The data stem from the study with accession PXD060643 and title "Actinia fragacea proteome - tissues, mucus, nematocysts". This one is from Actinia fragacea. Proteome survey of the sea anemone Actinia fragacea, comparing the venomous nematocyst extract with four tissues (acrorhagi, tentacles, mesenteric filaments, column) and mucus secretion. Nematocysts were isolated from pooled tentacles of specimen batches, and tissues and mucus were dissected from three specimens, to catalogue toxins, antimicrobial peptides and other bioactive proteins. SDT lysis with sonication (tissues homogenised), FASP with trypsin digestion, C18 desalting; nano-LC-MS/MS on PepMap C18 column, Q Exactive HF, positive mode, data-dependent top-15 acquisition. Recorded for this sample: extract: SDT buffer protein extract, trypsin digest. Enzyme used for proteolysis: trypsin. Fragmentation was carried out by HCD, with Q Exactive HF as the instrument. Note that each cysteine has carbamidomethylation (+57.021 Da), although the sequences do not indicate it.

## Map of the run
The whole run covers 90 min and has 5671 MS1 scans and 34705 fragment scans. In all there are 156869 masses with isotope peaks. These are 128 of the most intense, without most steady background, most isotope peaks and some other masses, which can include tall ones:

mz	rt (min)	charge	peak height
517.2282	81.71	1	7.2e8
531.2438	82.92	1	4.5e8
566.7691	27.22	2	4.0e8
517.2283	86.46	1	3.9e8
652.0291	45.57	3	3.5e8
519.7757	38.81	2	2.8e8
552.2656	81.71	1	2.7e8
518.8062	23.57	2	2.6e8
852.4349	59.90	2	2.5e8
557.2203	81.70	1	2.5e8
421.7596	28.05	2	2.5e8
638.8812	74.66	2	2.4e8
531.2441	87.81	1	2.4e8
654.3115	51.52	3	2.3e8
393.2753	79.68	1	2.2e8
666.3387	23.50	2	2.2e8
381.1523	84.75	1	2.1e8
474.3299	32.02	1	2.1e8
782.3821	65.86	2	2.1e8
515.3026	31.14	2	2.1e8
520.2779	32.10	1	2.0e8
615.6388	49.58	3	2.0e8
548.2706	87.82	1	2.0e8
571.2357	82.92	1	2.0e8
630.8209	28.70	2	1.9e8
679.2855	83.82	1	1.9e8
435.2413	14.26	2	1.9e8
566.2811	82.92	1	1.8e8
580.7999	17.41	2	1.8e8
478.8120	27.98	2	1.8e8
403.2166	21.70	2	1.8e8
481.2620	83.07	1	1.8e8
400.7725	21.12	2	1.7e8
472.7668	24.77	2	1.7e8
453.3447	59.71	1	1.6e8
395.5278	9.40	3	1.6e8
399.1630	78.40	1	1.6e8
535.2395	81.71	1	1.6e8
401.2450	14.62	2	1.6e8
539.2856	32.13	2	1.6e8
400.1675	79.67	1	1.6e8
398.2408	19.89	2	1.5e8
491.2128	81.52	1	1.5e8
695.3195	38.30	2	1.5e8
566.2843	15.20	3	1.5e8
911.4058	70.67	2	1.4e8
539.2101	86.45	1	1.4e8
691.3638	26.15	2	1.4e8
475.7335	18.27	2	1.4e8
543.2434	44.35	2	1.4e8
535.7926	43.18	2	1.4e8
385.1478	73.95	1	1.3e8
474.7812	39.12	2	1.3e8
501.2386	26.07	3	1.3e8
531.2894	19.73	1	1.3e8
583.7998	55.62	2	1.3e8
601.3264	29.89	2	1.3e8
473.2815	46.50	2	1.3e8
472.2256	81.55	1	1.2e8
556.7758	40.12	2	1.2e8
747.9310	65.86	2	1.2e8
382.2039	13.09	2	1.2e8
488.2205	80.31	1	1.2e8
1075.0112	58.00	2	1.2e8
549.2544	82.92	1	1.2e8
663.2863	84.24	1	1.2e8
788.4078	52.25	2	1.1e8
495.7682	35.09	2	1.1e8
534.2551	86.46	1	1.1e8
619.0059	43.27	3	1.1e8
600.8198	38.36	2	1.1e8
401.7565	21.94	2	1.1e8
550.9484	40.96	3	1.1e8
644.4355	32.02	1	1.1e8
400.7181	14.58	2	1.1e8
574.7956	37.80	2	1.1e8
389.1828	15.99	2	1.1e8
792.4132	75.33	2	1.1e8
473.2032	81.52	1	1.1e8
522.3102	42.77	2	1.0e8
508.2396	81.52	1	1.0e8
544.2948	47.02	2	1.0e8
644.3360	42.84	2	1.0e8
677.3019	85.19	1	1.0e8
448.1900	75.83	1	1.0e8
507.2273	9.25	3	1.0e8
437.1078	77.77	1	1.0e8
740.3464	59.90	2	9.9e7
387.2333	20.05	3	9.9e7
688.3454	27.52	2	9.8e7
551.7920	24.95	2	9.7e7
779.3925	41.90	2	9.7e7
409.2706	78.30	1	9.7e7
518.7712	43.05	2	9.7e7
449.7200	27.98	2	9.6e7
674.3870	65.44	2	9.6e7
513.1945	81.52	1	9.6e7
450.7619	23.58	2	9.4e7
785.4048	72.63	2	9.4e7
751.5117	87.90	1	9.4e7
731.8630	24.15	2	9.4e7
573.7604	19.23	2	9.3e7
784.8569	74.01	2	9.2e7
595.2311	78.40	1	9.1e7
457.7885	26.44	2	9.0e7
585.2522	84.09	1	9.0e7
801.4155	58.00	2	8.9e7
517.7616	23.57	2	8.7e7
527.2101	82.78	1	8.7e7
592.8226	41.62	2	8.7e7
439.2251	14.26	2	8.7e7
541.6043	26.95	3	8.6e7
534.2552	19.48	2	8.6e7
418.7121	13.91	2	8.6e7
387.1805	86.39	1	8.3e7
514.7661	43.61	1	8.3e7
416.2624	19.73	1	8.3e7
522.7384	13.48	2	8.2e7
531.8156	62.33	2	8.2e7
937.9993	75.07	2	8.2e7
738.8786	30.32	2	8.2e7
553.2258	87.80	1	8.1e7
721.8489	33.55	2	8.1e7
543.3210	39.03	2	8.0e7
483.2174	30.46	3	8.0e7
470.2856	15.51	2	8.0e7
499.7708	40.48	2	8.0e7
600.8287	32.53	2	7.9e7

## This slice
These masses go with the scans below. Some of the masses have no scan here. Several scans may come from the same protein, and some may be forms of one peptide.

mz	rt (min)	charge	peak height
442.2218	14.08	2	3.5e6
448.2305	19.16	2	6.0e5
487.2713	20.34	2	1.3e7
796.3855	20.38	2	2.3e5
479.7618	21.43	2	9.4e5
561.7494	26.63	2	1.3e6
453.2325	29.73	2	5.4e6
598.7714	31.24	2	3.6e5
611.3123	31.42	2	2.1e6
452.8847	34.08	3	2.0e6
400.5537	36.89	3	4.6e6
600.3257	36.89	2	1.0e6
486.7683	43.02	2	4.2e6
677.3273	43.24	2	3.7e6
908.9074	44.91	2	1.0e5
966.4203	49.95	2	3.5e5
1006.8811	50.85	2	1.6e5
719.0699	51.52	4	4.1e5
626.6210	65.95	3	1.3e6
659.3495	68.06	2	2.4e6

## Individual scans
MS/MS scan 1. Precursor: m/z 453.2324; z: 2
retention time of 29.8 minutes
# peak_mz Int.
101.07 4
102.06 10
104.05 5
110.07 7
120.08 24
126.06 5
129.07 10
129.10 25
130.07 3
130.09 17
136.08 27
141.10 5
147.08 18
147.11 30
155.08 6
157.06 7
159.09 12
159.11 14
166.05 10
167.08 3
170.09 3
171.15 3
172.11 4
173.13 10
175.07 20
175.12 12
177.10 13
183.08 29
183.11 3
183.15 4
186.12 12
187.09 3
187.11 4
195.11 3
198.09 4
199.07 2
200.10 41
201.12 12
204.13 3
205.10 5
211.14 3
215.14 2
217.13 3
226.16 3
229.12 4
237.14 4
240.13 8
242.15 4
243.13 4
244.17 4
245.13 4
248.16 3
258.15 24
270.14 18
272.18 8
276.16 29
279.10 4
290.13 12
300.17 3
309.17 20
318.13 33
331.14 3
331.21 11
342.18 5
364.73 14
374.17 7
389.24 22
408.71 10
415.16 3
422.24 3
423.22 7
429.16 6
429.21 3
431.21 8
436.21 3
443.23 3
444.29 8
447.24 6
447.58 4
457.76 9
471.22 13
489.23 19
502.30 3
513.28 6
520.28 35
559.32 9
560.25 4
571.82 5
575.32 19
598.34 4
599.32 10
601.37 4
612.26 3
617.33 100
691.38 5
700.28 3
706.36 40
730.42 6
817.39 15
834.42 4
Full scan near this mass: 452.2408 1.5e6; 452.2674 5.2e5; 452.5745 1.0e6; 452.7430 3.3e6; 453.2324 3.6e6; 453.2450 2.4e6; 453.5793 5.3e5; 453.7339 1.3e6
Explained peaks: imm(Q) (101.07), imm(E) (102.06), imm(M) (104.05), y1-18 (129.10), y1-17 (130.09), y1 (147.11), imm(W) (159.09), a2 (172.11), b2-17 (183.08), b2 (200.10), y2-18 (258.15), y2 (276.16), b3 (331.14), y3 (389.24), y6-18^2 (408.71), int. WIE (429.21), int. MWI (431.21), int. MWIE (560.25), y4 (575.32), y5 (706.36), y6-17 (817.39), y6 (834.42)
Proposed peptide: AQMWIEK (99%)
From: Uncharacterized protein LOC116287915 isoform X1 (LOC116287915, A0A6P8H4W6, Actinia tenebrosa)

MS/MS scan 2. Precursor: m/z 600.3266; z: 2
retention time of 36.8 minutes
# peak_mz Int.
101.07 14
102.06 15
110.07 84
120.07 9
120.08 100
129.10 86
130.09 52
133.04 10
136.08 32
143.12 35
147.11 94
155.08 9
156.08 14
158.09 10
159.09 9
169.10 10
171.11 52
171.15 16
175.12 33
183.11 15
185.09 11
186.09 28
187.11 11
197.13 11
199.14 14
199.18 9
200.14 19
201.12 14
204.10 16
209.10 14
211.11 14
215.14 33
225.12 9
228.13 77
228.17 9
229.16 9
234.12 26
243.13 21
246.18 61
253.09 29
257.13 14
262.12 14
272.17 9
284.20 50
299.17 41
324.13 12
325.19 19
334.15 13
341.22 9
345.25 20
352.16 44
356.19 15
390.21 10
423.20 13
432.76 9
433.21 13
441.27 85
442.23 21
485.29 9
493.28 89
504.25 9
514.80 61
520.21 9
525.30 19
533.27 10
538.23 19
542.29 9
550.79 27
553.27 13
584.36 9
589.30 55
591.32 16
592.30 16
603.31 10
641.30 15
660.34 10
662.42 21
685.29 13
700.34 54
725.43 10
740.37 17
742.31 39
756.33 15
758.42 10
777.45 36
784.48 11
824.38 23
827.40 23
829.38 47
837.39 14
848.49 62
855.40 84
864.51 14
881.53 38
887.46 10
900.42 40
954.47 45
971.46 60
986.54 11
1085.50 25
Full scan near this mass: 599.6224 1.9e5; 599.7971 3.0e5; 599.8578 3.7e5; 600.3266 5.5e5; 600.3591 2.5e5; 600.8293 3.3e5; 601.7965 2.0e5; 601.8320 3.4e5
Explained peaks: imm(H) (110.07), imm(F) (120.08), y1-18 (129.10), y1-17 (130.09), y1 (147.11), a2 (187.11), y2-18 (228.17), y2-17 (229.16), y2 (246.18), int. DHA (324.13), b3-18 (334.15), y3 (345.25), b3 (352.16), b4 (423.20), int. DFGL (433.21), y9^2 (493.28), b5-18 (520.21), b5 (538.23), y10^2 (550.79), parent-18^2 (591.32), y6 (662.42), b6 (685.29), b7 (742.31), y7 (777.45), a8 (827.40), b8-18 (837.39), y8 (848.49), b8 (855.40), b9 (954.47)
Proposed peptide: VDHADFGLVVK (99%)
From: Mucin-5AC-like (LOC116293413, A0A6P8HLS4, Actinia tenebrosa)

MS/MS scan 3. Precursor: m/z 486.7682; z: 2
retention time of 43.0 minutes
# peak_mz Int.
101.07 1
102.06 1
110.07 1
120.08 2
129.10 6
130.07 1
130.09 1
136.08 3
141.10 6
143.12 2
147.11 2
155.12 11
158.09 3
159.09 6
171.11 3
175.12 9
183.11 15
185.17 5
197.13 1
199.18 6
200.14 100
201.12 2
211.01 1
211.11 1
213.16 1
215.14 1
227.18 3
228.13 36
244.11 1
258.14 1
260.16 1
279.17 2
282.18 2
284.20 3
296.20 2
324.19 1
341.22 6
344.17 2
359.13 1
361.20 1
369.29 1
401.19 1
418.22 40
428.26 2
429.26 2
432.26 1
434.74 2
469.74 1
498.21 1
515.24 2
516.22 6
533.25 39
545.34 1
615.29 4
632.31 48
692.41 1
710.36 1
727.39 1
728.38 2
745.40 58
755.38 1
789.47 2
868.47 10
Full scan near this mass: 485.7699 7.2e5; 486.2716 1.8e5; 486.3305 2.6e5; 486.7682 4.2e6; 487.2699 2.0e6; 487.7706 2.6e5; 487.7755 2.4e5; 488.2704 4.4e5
Explained peaks: y1-17 (158.09), imm(W) (159.09), y1 (175.12), int. IV-28 (185.17), int. II-28 (199.18), a2 (200.14), b2-17 (211.11), int. IV (213.16), int. II (227.18), b2 (228.13), int. GW (244.11), b3-17 (324.19), b3 (341.22), y2-17 (344.17), int. N(+0.98)GW (359.13), y2 (361.20), y3-17 (401.19), y3 (418.22), y4-18 (515.24), y4-17 (516.22), y4 (533.25), y5-17 (615.29), y5 (632.31), y6-17 (728.38), y6 (745.40)
Proposed peptide: NIIVN(+0.98)GWR (99%)
From: Mucin-5AC-like (LOC116293413, A0A6P8HLS4, Actinia tenebrosa)

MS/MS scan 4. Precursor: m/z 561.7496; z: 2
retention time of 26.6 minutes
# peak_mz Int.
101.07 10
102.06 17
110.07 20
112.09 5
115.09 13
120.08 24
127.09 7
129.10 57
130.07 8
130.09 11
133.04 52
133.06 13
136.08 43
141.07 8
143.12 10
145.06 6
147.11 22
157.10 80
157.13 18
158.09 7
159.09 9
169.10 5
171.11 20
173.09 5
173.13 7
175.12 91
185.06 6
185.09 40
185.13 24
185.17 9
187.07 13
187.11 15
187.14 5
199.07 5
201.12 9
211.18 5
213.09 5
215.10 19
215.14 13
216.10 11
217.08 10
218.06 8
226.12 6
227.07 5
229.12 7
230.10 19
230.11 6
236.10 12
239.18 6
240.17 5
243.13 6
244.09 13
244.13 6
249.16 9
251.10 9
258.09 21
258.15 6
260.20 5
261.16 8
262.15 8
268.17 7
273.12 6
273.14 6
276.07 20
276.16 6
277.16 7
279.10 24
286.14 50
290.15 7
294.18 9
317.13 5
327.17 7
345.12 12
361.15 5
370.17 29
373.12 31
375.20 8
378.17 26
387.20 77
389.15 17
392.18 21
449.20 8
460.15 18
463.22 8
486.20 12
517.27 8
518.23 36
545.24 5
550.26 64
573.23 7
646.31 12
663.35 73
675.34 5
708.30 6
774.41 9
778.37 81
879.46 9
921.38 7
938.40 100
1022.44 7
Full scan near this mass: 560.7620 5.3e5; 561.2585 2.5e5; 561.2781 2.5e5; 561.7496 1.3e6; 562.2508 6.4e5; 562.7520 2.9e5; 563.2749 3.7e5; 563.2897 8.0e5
Explained peaks: imm(R-17) (112.09), imm(C(cam)) (133.04), imm(Y) (136.08), a2 (157.10), y1-17 (158.09), y1 (175.12), b2 (185.09), int. DL-28 (201.12), int. PD (213.09), int. DL (229.12), int. PC-28 (230.10), int. LY-28 (249.16), int. PC (258.09), y2-17 (273.12), int. CD (276.07), int. LY (277.16), y2 (290.15), a3 (317.13), b3 (345.12), y3-17 (370.17), int. PCD (373.12), y3 (387.20), int. CDL (389.15), int. DLY (392.18), b4 (460.15), int. PCDL (486.20), y8^2 (518.23), a5 (545.24), y4 (550.26), b5 (573.23), y5-17 (646.31), y5 (663.35), y6 (778.37), y7-17 (921.38), y7 (938.40)
Proposed peptide: SPCDLYPDR (99%)
From: Mucin-5AC-like (LOC116293413, A0A6P8HLS4, Actinia tenebrosa)

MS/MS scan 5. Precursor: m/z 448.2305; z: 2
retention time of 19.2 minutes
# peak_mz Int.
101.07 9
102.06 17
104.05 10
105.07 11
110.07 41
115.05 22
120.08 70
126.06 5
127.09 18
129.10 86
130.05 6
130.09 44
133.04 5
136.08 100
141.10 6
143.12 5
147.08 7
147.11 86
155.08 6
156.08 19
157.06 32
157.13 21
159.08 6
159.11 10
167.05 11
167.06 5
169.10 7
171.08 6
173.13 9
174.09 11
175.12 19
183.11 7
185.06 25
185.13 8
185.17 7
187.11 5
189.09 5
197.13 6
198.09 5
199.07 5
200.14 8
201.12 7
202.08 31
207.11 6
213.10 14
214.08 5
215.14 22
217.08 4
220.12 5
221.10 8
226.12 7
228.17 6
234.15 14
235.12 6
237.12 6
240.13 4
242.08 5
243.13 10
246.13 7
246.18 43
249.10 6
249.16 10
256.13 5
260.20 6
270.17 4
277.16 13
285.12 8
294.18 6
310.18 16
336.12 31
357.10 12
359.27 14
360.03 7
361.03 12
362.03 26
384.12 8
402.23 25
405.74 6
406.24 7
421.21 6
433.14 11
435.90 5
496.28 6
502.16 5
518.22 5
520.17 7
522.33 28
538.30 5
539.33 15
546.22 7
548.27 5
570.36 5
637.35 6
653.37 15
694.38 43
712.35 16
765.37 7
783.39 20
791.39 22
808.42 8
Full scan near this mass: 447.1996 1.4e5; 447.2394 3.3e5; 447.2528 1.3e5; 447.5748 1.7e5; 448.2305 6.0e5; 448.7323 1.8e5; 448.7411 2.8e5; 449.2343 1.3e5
Explained peaks: y1-18 (129.10), y1-17 (130.09), imm(Y) (136.08), y1 (147.11), a2 (174.09), b2-17 (185.06), b2 (202.08), y2-18 (228.17), b3-17 (242.08), y2 (246.18), y5-18^2 (310.18), int. GDY (336.12), b4-17 (357.10), y3 (359.27), b5-17 (520.17), y4 (522.33), y5 (637.35), y6 (694.38), y7-17 (791.39), y7 (808.42)
Proposed peptide: SNGDYLVK (99%)
From: Glyoxalase 3-like (LOC116288450, A0A6P8HEU5, Actinia tenebrosa)

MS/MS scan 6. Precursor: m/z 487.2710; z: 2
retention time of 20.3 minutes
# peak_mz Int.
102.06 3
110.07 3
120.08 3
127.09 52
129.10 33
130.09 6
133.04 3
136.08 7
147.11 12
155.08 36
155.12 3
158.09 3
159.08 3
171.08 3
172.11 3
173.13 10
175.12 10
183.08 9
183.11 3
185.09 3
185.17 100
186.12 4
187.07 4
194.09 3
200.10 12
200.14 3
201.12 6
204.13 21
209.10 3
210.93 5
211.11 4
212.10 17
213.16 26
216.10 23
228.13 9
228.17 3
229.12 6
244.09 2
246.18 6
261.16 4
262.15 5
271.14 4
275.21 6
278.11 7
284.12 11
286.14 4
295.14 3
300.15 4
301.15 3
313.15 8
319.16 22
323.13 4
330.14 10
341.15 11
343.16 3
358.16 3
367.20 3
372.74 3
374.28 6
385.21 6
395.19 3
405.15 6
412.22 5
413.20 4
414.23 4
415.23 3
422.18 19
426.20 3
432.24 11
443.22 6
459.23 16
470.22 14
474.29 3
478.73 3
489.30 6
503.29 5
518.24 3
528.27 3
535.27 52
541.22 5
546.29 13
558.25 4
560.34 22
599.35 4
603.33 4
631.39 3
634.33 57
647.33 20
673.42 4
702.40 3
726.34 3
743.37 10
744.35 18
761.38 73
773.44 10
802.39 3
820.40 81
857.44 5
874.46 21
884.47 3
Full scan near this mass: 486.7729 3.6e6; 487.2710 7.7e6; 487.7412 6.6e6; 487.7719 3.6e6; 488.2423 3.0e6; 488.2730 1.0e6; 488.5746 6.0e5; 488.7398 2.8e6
Explained peaks: y1-18 (129.10), y1-17 (130.09), y1 (147.11), a2 (185.17), y2-18 (186.12), y2 (204.13), b2 (213.16), int. IDG (286.14), y3-18 (301.15), y3 (319.16), int. NTN (330.14), int. NID (343.16), y4-18 (414.23), y4 (432.24), int. LNTN (443.22), y5 (546.29), y6 (647.33), y7-18 (743.37), y7-17 (744.35), y7 (761.38), y8-17 (857.44), y8 (874.46)
Proposed peptide: VLNTNIDGK (99%)
From: Small ribosomal subunit protein uS13 (LOC116300701, A0A6P8IFF3, Actinia tenebrosa)
Probable second peptide in the scan: GPGEVLCSR (2+), giving b2 (155.08), y1 (175.12), b3 (212.10), y2 (262.15), b4 (341.15), y3 (422.18), y4 (535.27), y5 (634.33), y7 (820.40)

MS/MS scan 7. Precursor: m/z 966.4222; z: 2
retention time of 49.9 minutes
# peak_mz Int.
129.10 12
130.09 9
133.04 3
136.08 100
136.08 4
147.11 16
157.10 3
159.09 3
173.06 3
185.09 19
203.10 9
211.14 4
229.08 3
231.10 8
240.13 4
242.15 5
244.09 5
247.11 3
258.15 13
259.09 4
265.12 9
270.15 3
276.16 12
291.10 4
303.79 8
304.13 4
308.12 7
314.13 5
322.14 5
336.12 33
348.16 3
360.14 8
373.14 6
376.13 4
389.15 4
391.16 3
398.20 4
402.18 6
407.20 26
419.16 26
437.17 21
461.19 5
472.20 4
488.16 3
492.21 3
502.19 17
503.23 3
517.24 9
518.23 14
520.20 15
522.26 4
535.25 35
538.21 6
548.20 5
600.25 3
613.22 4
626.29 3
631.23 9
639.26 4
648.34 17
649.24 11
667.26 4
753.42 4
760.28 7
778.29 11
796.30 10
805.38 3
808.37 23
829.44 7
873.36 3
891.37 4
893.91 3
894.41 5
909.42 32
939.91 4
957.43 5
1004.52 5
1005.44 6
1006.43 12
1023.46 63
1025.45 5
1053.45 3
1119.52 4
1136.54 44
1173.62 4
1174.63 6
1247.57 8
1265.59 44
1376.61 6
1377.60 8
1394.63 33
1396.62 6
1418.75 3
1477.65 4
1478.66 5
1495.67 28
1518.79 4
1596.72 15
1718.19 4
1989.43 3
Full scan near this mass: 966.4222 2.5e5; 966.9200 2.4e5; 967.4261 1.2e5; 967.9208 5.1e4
Explained peaks: y1-18 (129.10), y1-17 (130.09), imm(C(cam)) (133.04), imm(Y) (136.08), y1 (147.11), b2 (173.06), int. TT-18 (185.09), int. TT (203.10), int. TE (231.10), int. IQ (242.15), int. YT-18 (247.11), y2-18 (258.15), int. EE (259.09), int. YT (265.12), y2 (276.16), int. GYT-18 (304.13), a3 (308.12), int. GYT (322.14), b3 (336.12), int. TEE (360.14), int. NTC (376.13), int. QME (389.15), int. CIQ (402.18), y3 (407.20), b4-18 (419.16), b4 (437.17), int. TTEE (461.19), y8-18^2 (503.23), y4-18 (517.24), y4-17 (518.23), b5-18 (520.20), y4 (535.25), b5 (538.21), a6 (639.26), y5 (648.34), b6-18 (649.24), b6 (667.26), b7-18 (778.29), b7 (796.30), y6 (808.37), b8-18 (891.37), y7 (909.42), y8-18 (1005.44), y8-17 (1006.43), y8 (1023.46), y9-17 (1119.52), y9 (1136.54), y10-18 (1247.57), y10 (1265.59), y11-18 (1376.61), y11-17 (1377.60), y11 (1394.63), y12-18 (1477.65), y12-17 (1478.66), y12 (1495.67), y13 (1596.72)
Proposed peptide: DGYTTEELNTCIQMEK (99%)
From: Uncharacterized protein LOC116287915 isoform X1 (LOC116287915, A0A6P8H4W6, Actinia tenebrosa)

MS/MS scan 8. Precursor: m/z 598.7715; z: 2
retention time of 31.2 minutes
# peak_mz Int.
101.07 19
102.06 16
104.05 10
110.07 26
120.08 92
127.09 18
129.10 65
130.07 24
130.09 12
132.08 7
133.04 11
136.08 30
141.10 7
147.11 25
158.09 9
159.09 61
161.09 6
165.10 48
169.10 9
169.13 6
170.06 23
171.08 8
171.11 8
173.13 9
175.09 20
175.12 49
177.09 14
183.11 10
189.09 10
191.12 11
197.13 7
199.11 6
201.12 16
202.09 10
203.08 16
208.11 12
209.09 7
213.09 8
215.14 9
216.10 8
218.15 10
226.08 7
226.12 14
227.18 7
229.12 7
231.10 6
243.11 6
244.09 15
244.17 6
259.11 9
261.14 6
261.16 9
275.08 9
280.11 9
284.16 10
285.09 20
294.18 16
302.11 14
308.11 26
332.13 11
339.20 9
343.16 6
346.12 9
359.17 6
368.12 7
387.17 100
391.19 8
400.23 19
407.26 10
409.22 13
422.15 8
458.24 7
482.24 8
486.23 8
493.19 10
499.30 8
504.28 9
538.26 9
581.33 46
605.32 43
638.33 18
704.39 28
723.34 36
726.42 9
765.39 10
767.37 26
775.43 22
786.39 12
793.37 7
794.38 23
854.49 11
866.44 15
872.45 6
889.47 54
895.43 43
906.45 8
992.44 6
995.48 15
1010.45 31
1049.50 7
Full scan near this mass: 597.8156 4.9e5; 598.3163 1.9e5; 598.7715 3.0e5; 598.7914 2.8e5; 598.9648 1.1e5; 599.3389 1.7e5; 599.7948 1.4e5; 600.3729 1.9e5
Explained peaks: imm(Q) (101.07), imm(E) (102.06), imm(F) (120.08), y1-17 (158.09), imm(W) (159.09), y1 (175.12), b2 (302.11), y3 (409.22), y4 (538.26), y6 (723.34), y7 (794.38), y8 (895.43), y9-18 (992.44), y9 (1010.45)
Proposed peptide: WDTAGQESFR (99%)
From: Ras-related protein Rab-2 (LOC116298756, A0A6P8ID22, Actinia tenebrosa)

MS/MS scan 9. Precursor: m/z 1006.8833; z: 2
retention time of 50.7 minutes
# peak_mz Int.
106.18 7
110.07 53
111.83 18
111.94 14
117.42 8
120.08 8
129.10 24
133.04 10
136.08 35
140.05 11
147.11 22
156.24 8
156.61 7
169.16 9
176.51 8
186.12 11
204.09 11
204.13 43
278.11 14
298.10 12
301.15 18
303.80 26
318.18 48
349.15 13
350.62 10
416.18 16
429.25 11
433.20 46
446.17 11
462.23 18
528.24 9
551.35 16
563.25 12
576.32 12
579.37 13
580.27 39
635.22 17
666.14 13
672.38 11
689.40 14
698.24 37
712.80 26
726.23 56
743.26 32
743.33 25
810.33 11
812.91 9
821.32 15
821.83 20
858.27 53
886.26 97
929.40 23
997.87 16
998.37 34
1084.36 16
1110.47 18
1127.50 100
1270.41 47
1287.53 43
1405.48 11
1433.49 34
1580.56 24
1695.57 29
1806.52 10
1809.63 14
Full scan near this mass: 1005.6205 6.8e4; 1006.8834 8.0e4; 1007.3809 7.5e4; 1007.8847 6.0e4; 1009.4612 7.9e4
Explained peaks: none
Proposed peptide: no peptide assigned

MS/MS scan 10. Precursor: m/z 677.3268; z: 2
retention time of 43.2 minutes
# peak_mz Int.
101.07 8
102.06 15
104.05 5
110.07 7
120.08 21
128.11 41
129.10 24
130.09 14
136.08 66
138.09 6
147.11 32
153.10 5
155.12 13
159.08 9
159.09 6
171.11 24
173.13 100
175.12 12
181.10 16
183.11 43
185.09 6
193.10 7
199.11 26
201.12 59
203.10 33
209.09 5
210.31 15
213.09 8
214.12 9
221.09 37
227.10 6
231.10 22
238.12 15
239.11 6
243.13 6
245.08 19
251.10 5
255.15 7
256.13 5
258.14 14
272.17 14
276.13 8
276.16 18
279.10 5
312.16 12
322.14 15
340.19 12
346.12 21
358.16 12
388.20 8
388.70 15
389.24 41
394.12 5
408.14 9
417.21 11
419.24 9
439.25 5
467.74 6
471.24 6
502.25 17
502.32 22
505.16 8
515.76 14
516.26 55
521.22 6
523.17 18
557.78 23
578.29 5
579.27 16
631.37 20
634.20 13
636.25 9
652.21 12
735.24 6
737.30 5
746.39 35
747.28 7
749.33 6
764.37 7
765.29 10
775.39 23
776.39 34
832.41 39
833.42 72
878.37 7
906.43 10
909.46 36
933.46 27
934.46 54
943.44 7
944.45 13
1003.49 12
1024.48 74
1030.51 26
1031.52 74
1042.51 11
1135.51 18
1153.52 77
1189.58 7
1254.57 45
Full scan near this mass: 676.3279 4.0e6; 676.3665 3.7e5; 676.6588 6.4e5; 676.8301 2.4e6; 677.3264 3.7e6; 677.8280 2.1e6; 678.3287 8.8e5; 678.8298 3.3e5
Explained peaks: imm(E) (102.06), y1-18 (129.10), y1-17 (130.09), imm(Y) (136.08), y1 (147.11), a2 (173.13), b2-18 (183.11), b2 (201.12), y2-18 (258.14), y2 (276.16), b3-18 (312.16), int. TED (346.12), int. DEI (358.16), y3 (389.24), int. DYD (394.12), int. EDY (408.14), int. DEIL (471.24), y4 (502.32), int. YDEI (521.22), int. EDYD (523.17), y5 (631.37), y6 (746.39), y7 (909.46), y8 (1024.48), y9-18 (1135.51), y9 (1153.52), y10 (1254.57)
Proposed peptide: VTEDYDEILEK (99%)
From: Uncharacterized protein LOC116287915 isoform X1 (LOC116287915, A0A6P8H4W6, Actinia tenebrosa)

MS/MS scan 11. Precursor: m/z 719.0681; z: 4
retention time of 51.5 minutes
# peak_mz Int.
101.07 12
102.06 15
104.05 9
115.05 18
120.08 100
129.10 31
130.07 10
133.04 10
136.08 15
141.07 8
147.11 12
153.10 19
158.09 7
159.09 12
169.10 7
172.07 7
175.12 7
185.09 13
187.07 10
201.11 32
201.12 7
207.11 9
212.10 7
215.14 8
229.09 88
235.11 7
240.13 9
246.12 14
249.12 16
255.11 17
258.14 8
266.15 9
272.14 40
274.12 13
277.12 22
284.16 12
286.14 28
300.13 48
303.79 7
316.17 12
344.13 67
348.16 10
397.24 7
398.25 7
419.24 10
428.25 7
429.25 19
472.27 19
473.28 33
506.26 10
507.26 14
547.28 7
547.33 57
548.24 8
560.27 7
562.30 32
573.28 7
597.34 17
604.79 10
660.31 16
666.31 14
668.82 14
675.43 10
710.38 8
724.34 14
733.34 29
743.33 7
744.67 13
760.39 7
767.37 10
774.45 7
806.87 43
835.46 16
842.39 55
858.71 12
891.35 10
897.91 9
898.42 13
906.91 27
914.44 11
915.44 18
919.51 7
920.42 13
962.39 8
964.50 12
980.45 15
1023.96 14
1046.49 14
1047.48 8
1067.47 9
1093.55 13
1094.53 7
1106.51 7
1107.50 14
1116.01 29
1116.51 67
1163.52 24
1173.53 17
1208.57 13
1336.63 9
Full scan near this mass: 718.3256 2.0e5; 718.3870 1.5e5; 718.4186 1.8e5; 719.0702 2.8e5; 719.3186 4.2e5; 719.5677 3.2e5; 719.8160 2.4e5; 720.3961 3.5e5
Explained peaks: imm(Q) (101.07), imm(E) (102.06), imm(M) (104.05), b2 (115.05), imm(F) (120.08), y1-18 (129.10), imm(C(cam)) (133.04), y1 (147.11), int. AP (169.10), int. GN (172.07), int. PS (185.09), int. SF-28 (207.11), b3 (229.09), int. SF (235.11), int. FE-28 (249.12), a4 (272.14), int. FE (277.12), b4 (300.13), int. PMD (344.13), int. FEA (348.16), y8^2 (547.28), y4 (547.33), int. PSSFE (548.24), y9^2 (604.79), y10-17^2 (660.31), y10^2 (668.82), y5 (675.43), y11-18^2 (724.34), y11^2 (733.34), y12^2 (806.87), y6 (835.46), y13^2 (842.39), y21^3 (858.71), y14-18^2 (897.91), y14-18^2 isotope (898.42), y14^2 (906.91), y7 (964.50), y15^2 (980.45), y16^2 (1023.96), y17^2 (1067.47), y8 (1093.55), y18-17^2 (1107.50), y18^2 (1116.01), y18^2 isotope (1116.51), y19^2 (1173.53), y9 (1208.57), y10 (1336.63)
Proposed peptide: GGNAPMDPSSFEAFEQDEECKPFRK (99%)
From: Glyoxalase 3-like (LOC116288450, A0A6P8HEU5, Actinia tenebrosa)

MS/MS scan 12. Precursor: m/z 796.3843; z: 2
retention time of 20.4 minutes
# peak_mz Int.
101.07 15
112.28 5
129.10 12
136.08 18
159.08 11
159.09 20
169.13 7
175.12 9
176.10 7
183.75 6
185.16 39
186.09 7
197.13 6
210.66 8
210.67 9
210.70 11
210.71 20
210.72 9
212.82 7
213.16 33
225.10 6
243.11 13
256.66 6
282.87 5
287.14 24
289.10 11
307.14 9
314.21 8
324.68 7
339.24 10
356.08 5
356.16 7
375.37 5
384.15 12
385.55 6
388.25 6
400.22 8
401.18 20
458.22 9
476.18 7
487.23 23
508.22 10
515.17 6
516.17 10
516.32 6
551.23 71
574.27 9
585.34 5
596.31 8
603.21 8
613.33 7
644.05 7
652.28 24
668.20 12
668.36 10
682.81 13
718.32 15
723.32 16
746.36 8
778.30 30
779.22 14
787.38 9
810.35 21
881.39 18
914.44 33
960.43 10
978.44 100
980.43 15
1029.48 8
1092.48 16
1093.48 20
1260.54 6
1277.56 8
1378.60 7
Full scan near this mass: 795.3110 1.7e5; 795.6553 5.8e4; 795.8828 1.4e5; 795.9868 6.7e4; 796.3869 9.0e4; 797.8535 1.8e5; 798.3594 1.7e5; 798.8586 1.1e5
Explained peaks: imm(Q) (101.07), y1-18 (129.10), int. TG (159.08), a2 (185.16), int. GQ (186.09), b2 (213.16), int. QN (243.11), int. TGQ (287.14), y2 (307.14), b3 (314.21), int. TGQN (401.18), y4-64 (487.23), y4 (551.23), b6-17 (596.31), b6 (613.33), y5 (652.28), y6 (723.32), parent-17^2 (787.38), y7 (810.35), y8 (881.39), y9-64 (914.44), y9-18 (960.43), y9 (978.44), y10 (1092.48), y10 isotope (1093.48), y12-17 (1260.54), y12 (1277.56), y13 (1378.60)
Proposed peptide: IVTGQNPASATPM(+15.99)CK as its M+1 isotope (85%); alternatively IVTGQNPASATP(+15.99)MCK as its M+1 isotope (15%)
The fragments leave the site open.
From: Glyoxalase 3-like (LOC116288450, A0A6P8HEU5, Actinia tenebrosa)

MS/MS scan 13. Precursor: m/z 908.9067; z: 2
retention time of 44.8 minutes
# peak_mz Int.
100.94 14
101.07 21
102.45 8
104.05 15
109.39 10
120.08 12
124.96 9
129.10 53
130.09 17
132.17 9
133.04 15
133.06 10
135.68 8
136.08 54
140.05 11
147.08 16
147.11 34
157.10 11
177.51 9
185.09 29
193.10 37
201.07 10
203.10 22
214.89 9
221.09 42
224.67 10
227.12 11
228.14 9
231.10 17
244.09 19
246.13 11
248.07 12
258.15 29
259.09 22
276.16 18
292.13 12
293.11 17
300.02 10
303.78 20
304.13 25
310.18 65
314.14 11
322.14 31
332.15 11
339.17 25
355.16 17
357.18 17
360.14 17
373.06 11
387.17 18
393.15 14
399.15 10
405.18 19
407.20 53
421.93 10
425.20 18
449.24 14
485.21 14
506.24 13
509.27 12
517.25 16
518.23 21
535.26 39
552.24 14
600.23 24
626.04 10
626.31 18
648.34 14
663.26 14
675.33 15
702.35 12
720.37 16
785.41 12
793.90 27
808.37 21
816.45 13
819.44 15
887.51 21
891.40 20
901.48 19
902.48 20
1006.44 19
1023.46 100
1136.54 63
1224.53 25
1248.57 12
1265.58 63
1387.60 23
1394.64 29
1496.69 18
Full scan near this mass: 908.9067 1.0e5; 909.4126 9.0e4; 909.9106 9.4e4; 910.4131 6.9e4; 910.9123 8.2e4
Relative to scan 7, the neutral mass is about 115.03 Da lighter. Recurring here: that scan's y3, y4, y5, y6, y8, y9, y10 and y11. Shifted by that mass: that scan's b3 to 221.09 (b2 here), b4 to 322.14 (b3 here), b6 to 552.24 (b5 here).
Explained peaks: imm(Q) (101.07), imm(M) (104.05), y1-18 (129.10), y1-17 (130.09), imm(C(cam)) (133.04), imm(Y) (136.08), y1 (147.11), int. TT-18 (185.09), a2 (193.10), int. TT (203.10), b2 (221.09), int. LN (228.14), int. TE (231.10), y2-18 (258.15), int. EE (259.09), y2 (276.16), b3-18 (304.13), int. TTE-18 (314.14), b3 (322.14), int. TTE (332.15), int. ELN-18 (339.17), int. ELN (357.18), int. TEE (360.14), b4-18 (405.18), y3 (407.20), y4-18 (517.25), y4-17 (518.23), y4 (535.26), b5 (552.24), y5 (648.34), b6-18 (663.26), y6 (808.37), y8-17 (1006.44), y8 (1023.46), y9 (1136.54), y10-17 (1248.57), y10 (1265.58), y11 (1394.64)
Proposed peptide: GYTTEELNTCIQMEK (99%)
From: Uncharacterized protein LOC116287915 isoform X1 (LOC116287915, A0A6P8H4W6, Actinia tenebrosa)

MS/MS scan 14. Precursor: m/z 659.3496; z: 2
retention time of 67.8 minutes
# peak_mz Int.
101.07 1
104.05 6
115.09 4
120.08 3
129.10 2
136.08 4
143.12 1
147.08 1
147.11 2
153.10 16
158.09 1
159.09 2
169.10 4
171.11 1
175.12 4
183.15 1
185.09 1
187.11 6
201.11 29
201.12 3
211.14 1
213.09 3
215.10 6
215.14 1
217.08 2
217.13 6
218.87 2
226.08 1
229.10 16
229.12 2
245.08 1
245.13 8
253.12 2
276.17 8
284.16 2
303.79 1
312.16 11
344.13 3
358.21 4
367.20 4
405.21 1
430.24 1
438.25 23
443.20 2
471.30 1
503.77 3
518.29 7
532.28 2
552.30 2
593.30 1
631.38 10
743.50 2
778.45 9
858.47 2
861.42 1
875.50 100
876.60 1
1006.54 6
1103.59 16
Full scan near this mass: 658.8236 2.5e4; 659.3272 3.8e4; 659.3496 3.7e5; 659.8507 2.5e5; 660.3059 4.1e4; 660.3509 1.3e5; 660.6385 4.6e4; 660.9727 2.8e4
Explained peaks: imm(M) (104.05), imm(F) (120.08), y1-17 (158.09), y1 (175.12), int. DP-28 (185.09), a2 (187.11), int. PM-28 (201.11), int. DP (213.09), b2 (215.10), int. PF-28 (217.13), int. PM (229.10), int. PF (245.13), y2 (276.17), a3 (284.16), b3 (312.16), int. DPM (344.13), int. PFL (358.21), y3 (405.21), y7^2 (438.25), b4 (443.20), int. PFLL (471.30), y8^2 (503.77), y4 (518.29), y9^2 (552.30), y5 (631.38), y6 (778.45), y7-17 (858.47), y7 (875.50), y8 (1006.54), y9 (1103.59)
Proposed peptide: VDPMPFLLETR (99%)
From: Glyoxalase 3-like (LOC116288450, A0A6P8HEU5, Actinia tenebrosa)

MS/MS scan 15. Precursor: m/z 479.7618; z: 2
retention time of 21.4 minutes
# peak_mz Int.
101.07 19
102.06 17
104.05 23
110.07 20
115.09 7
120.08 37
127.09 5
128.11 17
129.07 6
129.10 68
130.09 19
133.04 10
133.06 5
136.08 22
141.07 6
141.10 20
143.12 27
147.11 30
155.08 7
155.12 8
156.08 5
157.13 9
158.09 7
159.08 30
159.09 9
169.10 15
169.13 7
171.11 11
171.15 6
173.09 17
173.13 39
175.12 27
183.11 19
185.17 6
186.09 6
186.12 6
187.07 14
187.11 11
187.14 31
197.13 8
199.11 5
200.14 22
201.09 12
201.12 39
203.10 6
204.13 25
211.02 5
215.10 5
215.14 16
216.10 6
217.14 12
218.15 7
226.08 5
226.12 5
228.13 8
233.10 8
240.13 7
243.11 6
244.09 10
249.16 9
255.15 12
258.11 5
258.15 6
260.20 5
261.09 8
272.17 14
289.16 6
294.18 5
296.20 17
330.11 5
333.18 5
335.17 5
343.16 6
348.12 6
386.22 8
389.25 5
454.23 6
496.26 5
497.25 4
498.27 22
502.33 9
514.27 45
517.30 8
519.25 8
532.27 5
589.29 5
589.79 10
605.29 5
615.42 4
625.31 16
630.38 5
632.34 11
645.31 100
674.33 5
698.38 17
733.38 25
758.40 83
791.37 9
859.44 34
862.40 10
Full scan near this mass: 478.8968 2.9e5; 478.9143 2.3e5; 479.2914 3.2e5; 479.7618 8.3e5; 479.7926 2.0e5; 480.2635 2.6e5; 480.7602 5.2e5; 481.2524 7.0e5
Explained peaks: imm(Q) (101.07), imm(M) (104.05), y1-17 (158.09), a2 (173.13), y1 (175.12), b2-18 (183.11), b2 (201.12), y2-17 (255.15), y2 (272.17), b3-18 (296.20), y3 (386.22), y4-18 (496.26), y4-17 (497.25), y4 (514.27), y5 (645.31), y6 (758.40), y7 (859.44)
Proposed peptide: VTIMQNPR (99%)
From: Small ribosomal subunit protein uS13 (LOC116300701, A0A6P8IFF3, Actinia tenebrosa)

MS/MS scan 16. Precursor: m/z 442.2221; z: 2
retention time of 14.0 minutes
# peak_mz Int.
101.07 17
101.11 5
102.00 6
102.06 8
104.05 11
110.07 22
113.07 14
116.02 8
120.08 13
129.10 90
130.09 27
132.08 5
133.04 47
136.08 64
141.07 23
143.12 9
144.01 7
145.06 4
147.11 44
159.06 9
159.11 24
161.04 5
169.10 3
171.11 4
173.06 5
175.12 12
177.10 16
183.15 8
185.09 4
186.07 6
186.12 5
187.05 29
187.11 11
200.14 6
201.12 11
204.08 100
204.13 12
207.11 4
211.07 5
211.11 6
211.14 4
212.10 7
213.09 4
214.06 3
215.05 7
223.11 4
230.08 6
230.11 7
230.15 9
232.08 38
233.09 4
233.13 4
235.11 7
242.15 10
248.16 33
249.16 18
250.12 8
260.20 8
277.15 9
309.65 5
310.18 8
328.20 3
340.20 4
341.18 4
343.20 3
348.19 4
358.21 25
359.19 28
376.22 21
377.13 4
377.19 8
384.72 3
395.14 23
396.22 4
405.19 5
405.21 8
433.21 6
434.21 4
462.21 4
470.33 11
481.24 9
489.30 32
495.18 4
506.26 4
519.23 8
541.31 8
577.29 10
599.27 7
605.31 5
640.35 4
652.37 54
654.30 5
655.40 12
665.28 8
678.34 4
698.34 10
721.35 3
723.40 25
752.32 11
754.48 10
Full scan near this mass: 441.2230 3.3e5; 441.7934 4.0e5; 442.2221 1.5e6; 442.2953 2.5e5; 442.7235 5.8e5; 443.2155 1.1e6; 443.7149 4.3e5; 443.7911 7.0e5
Explained peaks: imm(Q) (101.07), imm(K) (101.11), y1-18 (129.10), y1-17 (130.09), a1 (133.04), imm(Y) (136.08), y1 (147.11), a2 (204.08), int. AY-28 (207.11), int. QT-18 (212.10), b2-18 (214.06), int. QT (230.11), y2-18 (230.15), b2 (232.08), int. AY (235.11), int. IQ (242.15), y2 (248.16), int. YI-28 (249.16), int. YI (277.15), int. IQT (343.20), int. AYI (348.19), y3-18 (358.21), y3-17 (359.19), y3 (376.22), b3-18 (377.13), b3 (395.14), int. YIQ (405.21), parent-18^2 (433.21), y4 (489.30), int. YIQT (506.26), y5 (652.37), y6 (723.40)
Proposed peptide: CAYIQTK (99%)
From: Uncharacterized protein LOC116287915 isoform X1 (LOC116287915, A0A6P8H4W6, Actinia tenebrosa)

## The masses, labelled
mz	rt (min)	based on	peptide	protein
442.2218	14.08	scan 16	CAYIQTK	Uncharacterized protein LOC116287915 isoform X1 (A0A6P8H4W6)
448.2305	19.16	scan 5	SNGDYLVK	Glyoxalase 3-like (A0A6P8HEU5)
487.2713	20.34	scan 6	VLNTNIDGK	Small ribosomal subunit protein uS13 (A0A6P8IFF3)
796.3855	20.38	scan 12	IVTGQNPASATPM(+15.99)CK as its M+1 isotope (site uncertain)	Glyoxalase 3-like (A0A6P8HEU5)
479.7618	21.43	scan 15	VTIMQNPR	Small ribosomal subunit protein uS13 (A0A6P8IFF3)
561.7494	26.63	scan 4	SPCDLYPDR	Mucin-5AC-like (A0A6P8HLS4)
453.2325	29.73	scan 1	AQMWIEK	Uncharacterized protein LOC116287915 isoform X1 (A0A6P8H4W6)
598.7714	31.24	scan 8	WDTAGQESFR	Ras-related protein Rab-2 (A0A6P8ID22)
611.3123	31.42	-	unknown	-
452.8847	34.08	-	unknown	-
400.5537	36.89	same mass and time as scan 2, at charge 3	VDHADFGLVVK	Mucin-5AC-like (A0A6P8HLS4)
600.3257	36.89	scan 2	VDHADFGLVVK	Mucin-5AC-like (A0A6P8HLS4)
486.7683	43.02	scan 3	NIIVN(+0.98)GWR	Mucin-5AC-like (A0A6P8HLS4)
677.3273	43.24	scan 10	VTEDYDEILEK	Uncharacterized protein LOC116287915 isoform X1 (A0A6P8H4W6)
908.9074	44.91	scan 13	GYTTEELNTCIQMEK	Uncharacterized protein LOC116287915 isoform X1 (A0A6P8H4W6)
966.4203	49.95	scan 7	DGYTTEELNTCIQMEK	Uncharacterized protein LOC116287915 isoform X1 (A0A6P8H4W6)
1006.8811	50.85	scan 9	unknown	-
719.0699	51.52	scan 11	GGNAPMDPSSFEAFEQDEECKPFRK	Glyoxalase 3-like (A0A6P8HEU5)
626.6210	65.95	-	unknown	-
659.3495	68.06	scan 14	VDPMPFLLETR	Glyoxalase 3-like (A0A6P8HEU5)

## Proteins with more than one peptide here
- Scans 1, 7, 10, 13 and 16: 5 peptides of Uncharacterized protein LOC116287915 isoform X1 (LOC116287915, A0A6P8H4W6, Actinia tenebrosa). These scans cover residues 81-96, 204-221 and 415-421 of its 481 residues.
- Scans 2, 3 and 4: 3 peptides of Mucin-5AC-like (LOC116293413, A0A6P8HLS4, Actinia tenebrosa). These scans cover residues 1179-1186, 1420-1430 and 1587-1595 of its 1848 residues.
- Scans 5, 11, 12 and 14: 4 peptides of Glyoxalase 3-like (LOC116288450, A0A6P8HEU5, Actinia tenebrosa). These scans cover residues 49-73, 149-156, 174-184 and 208-222 of its 230 residues.
- Scans 6 and 15: 2 peptides of Small ribosomal subunit protein uS13 (LOC116300701, A0A6P8IFF3, Actinia tenebrosa). These scans cover residues 15-23 and 68-75 of its 154 residues.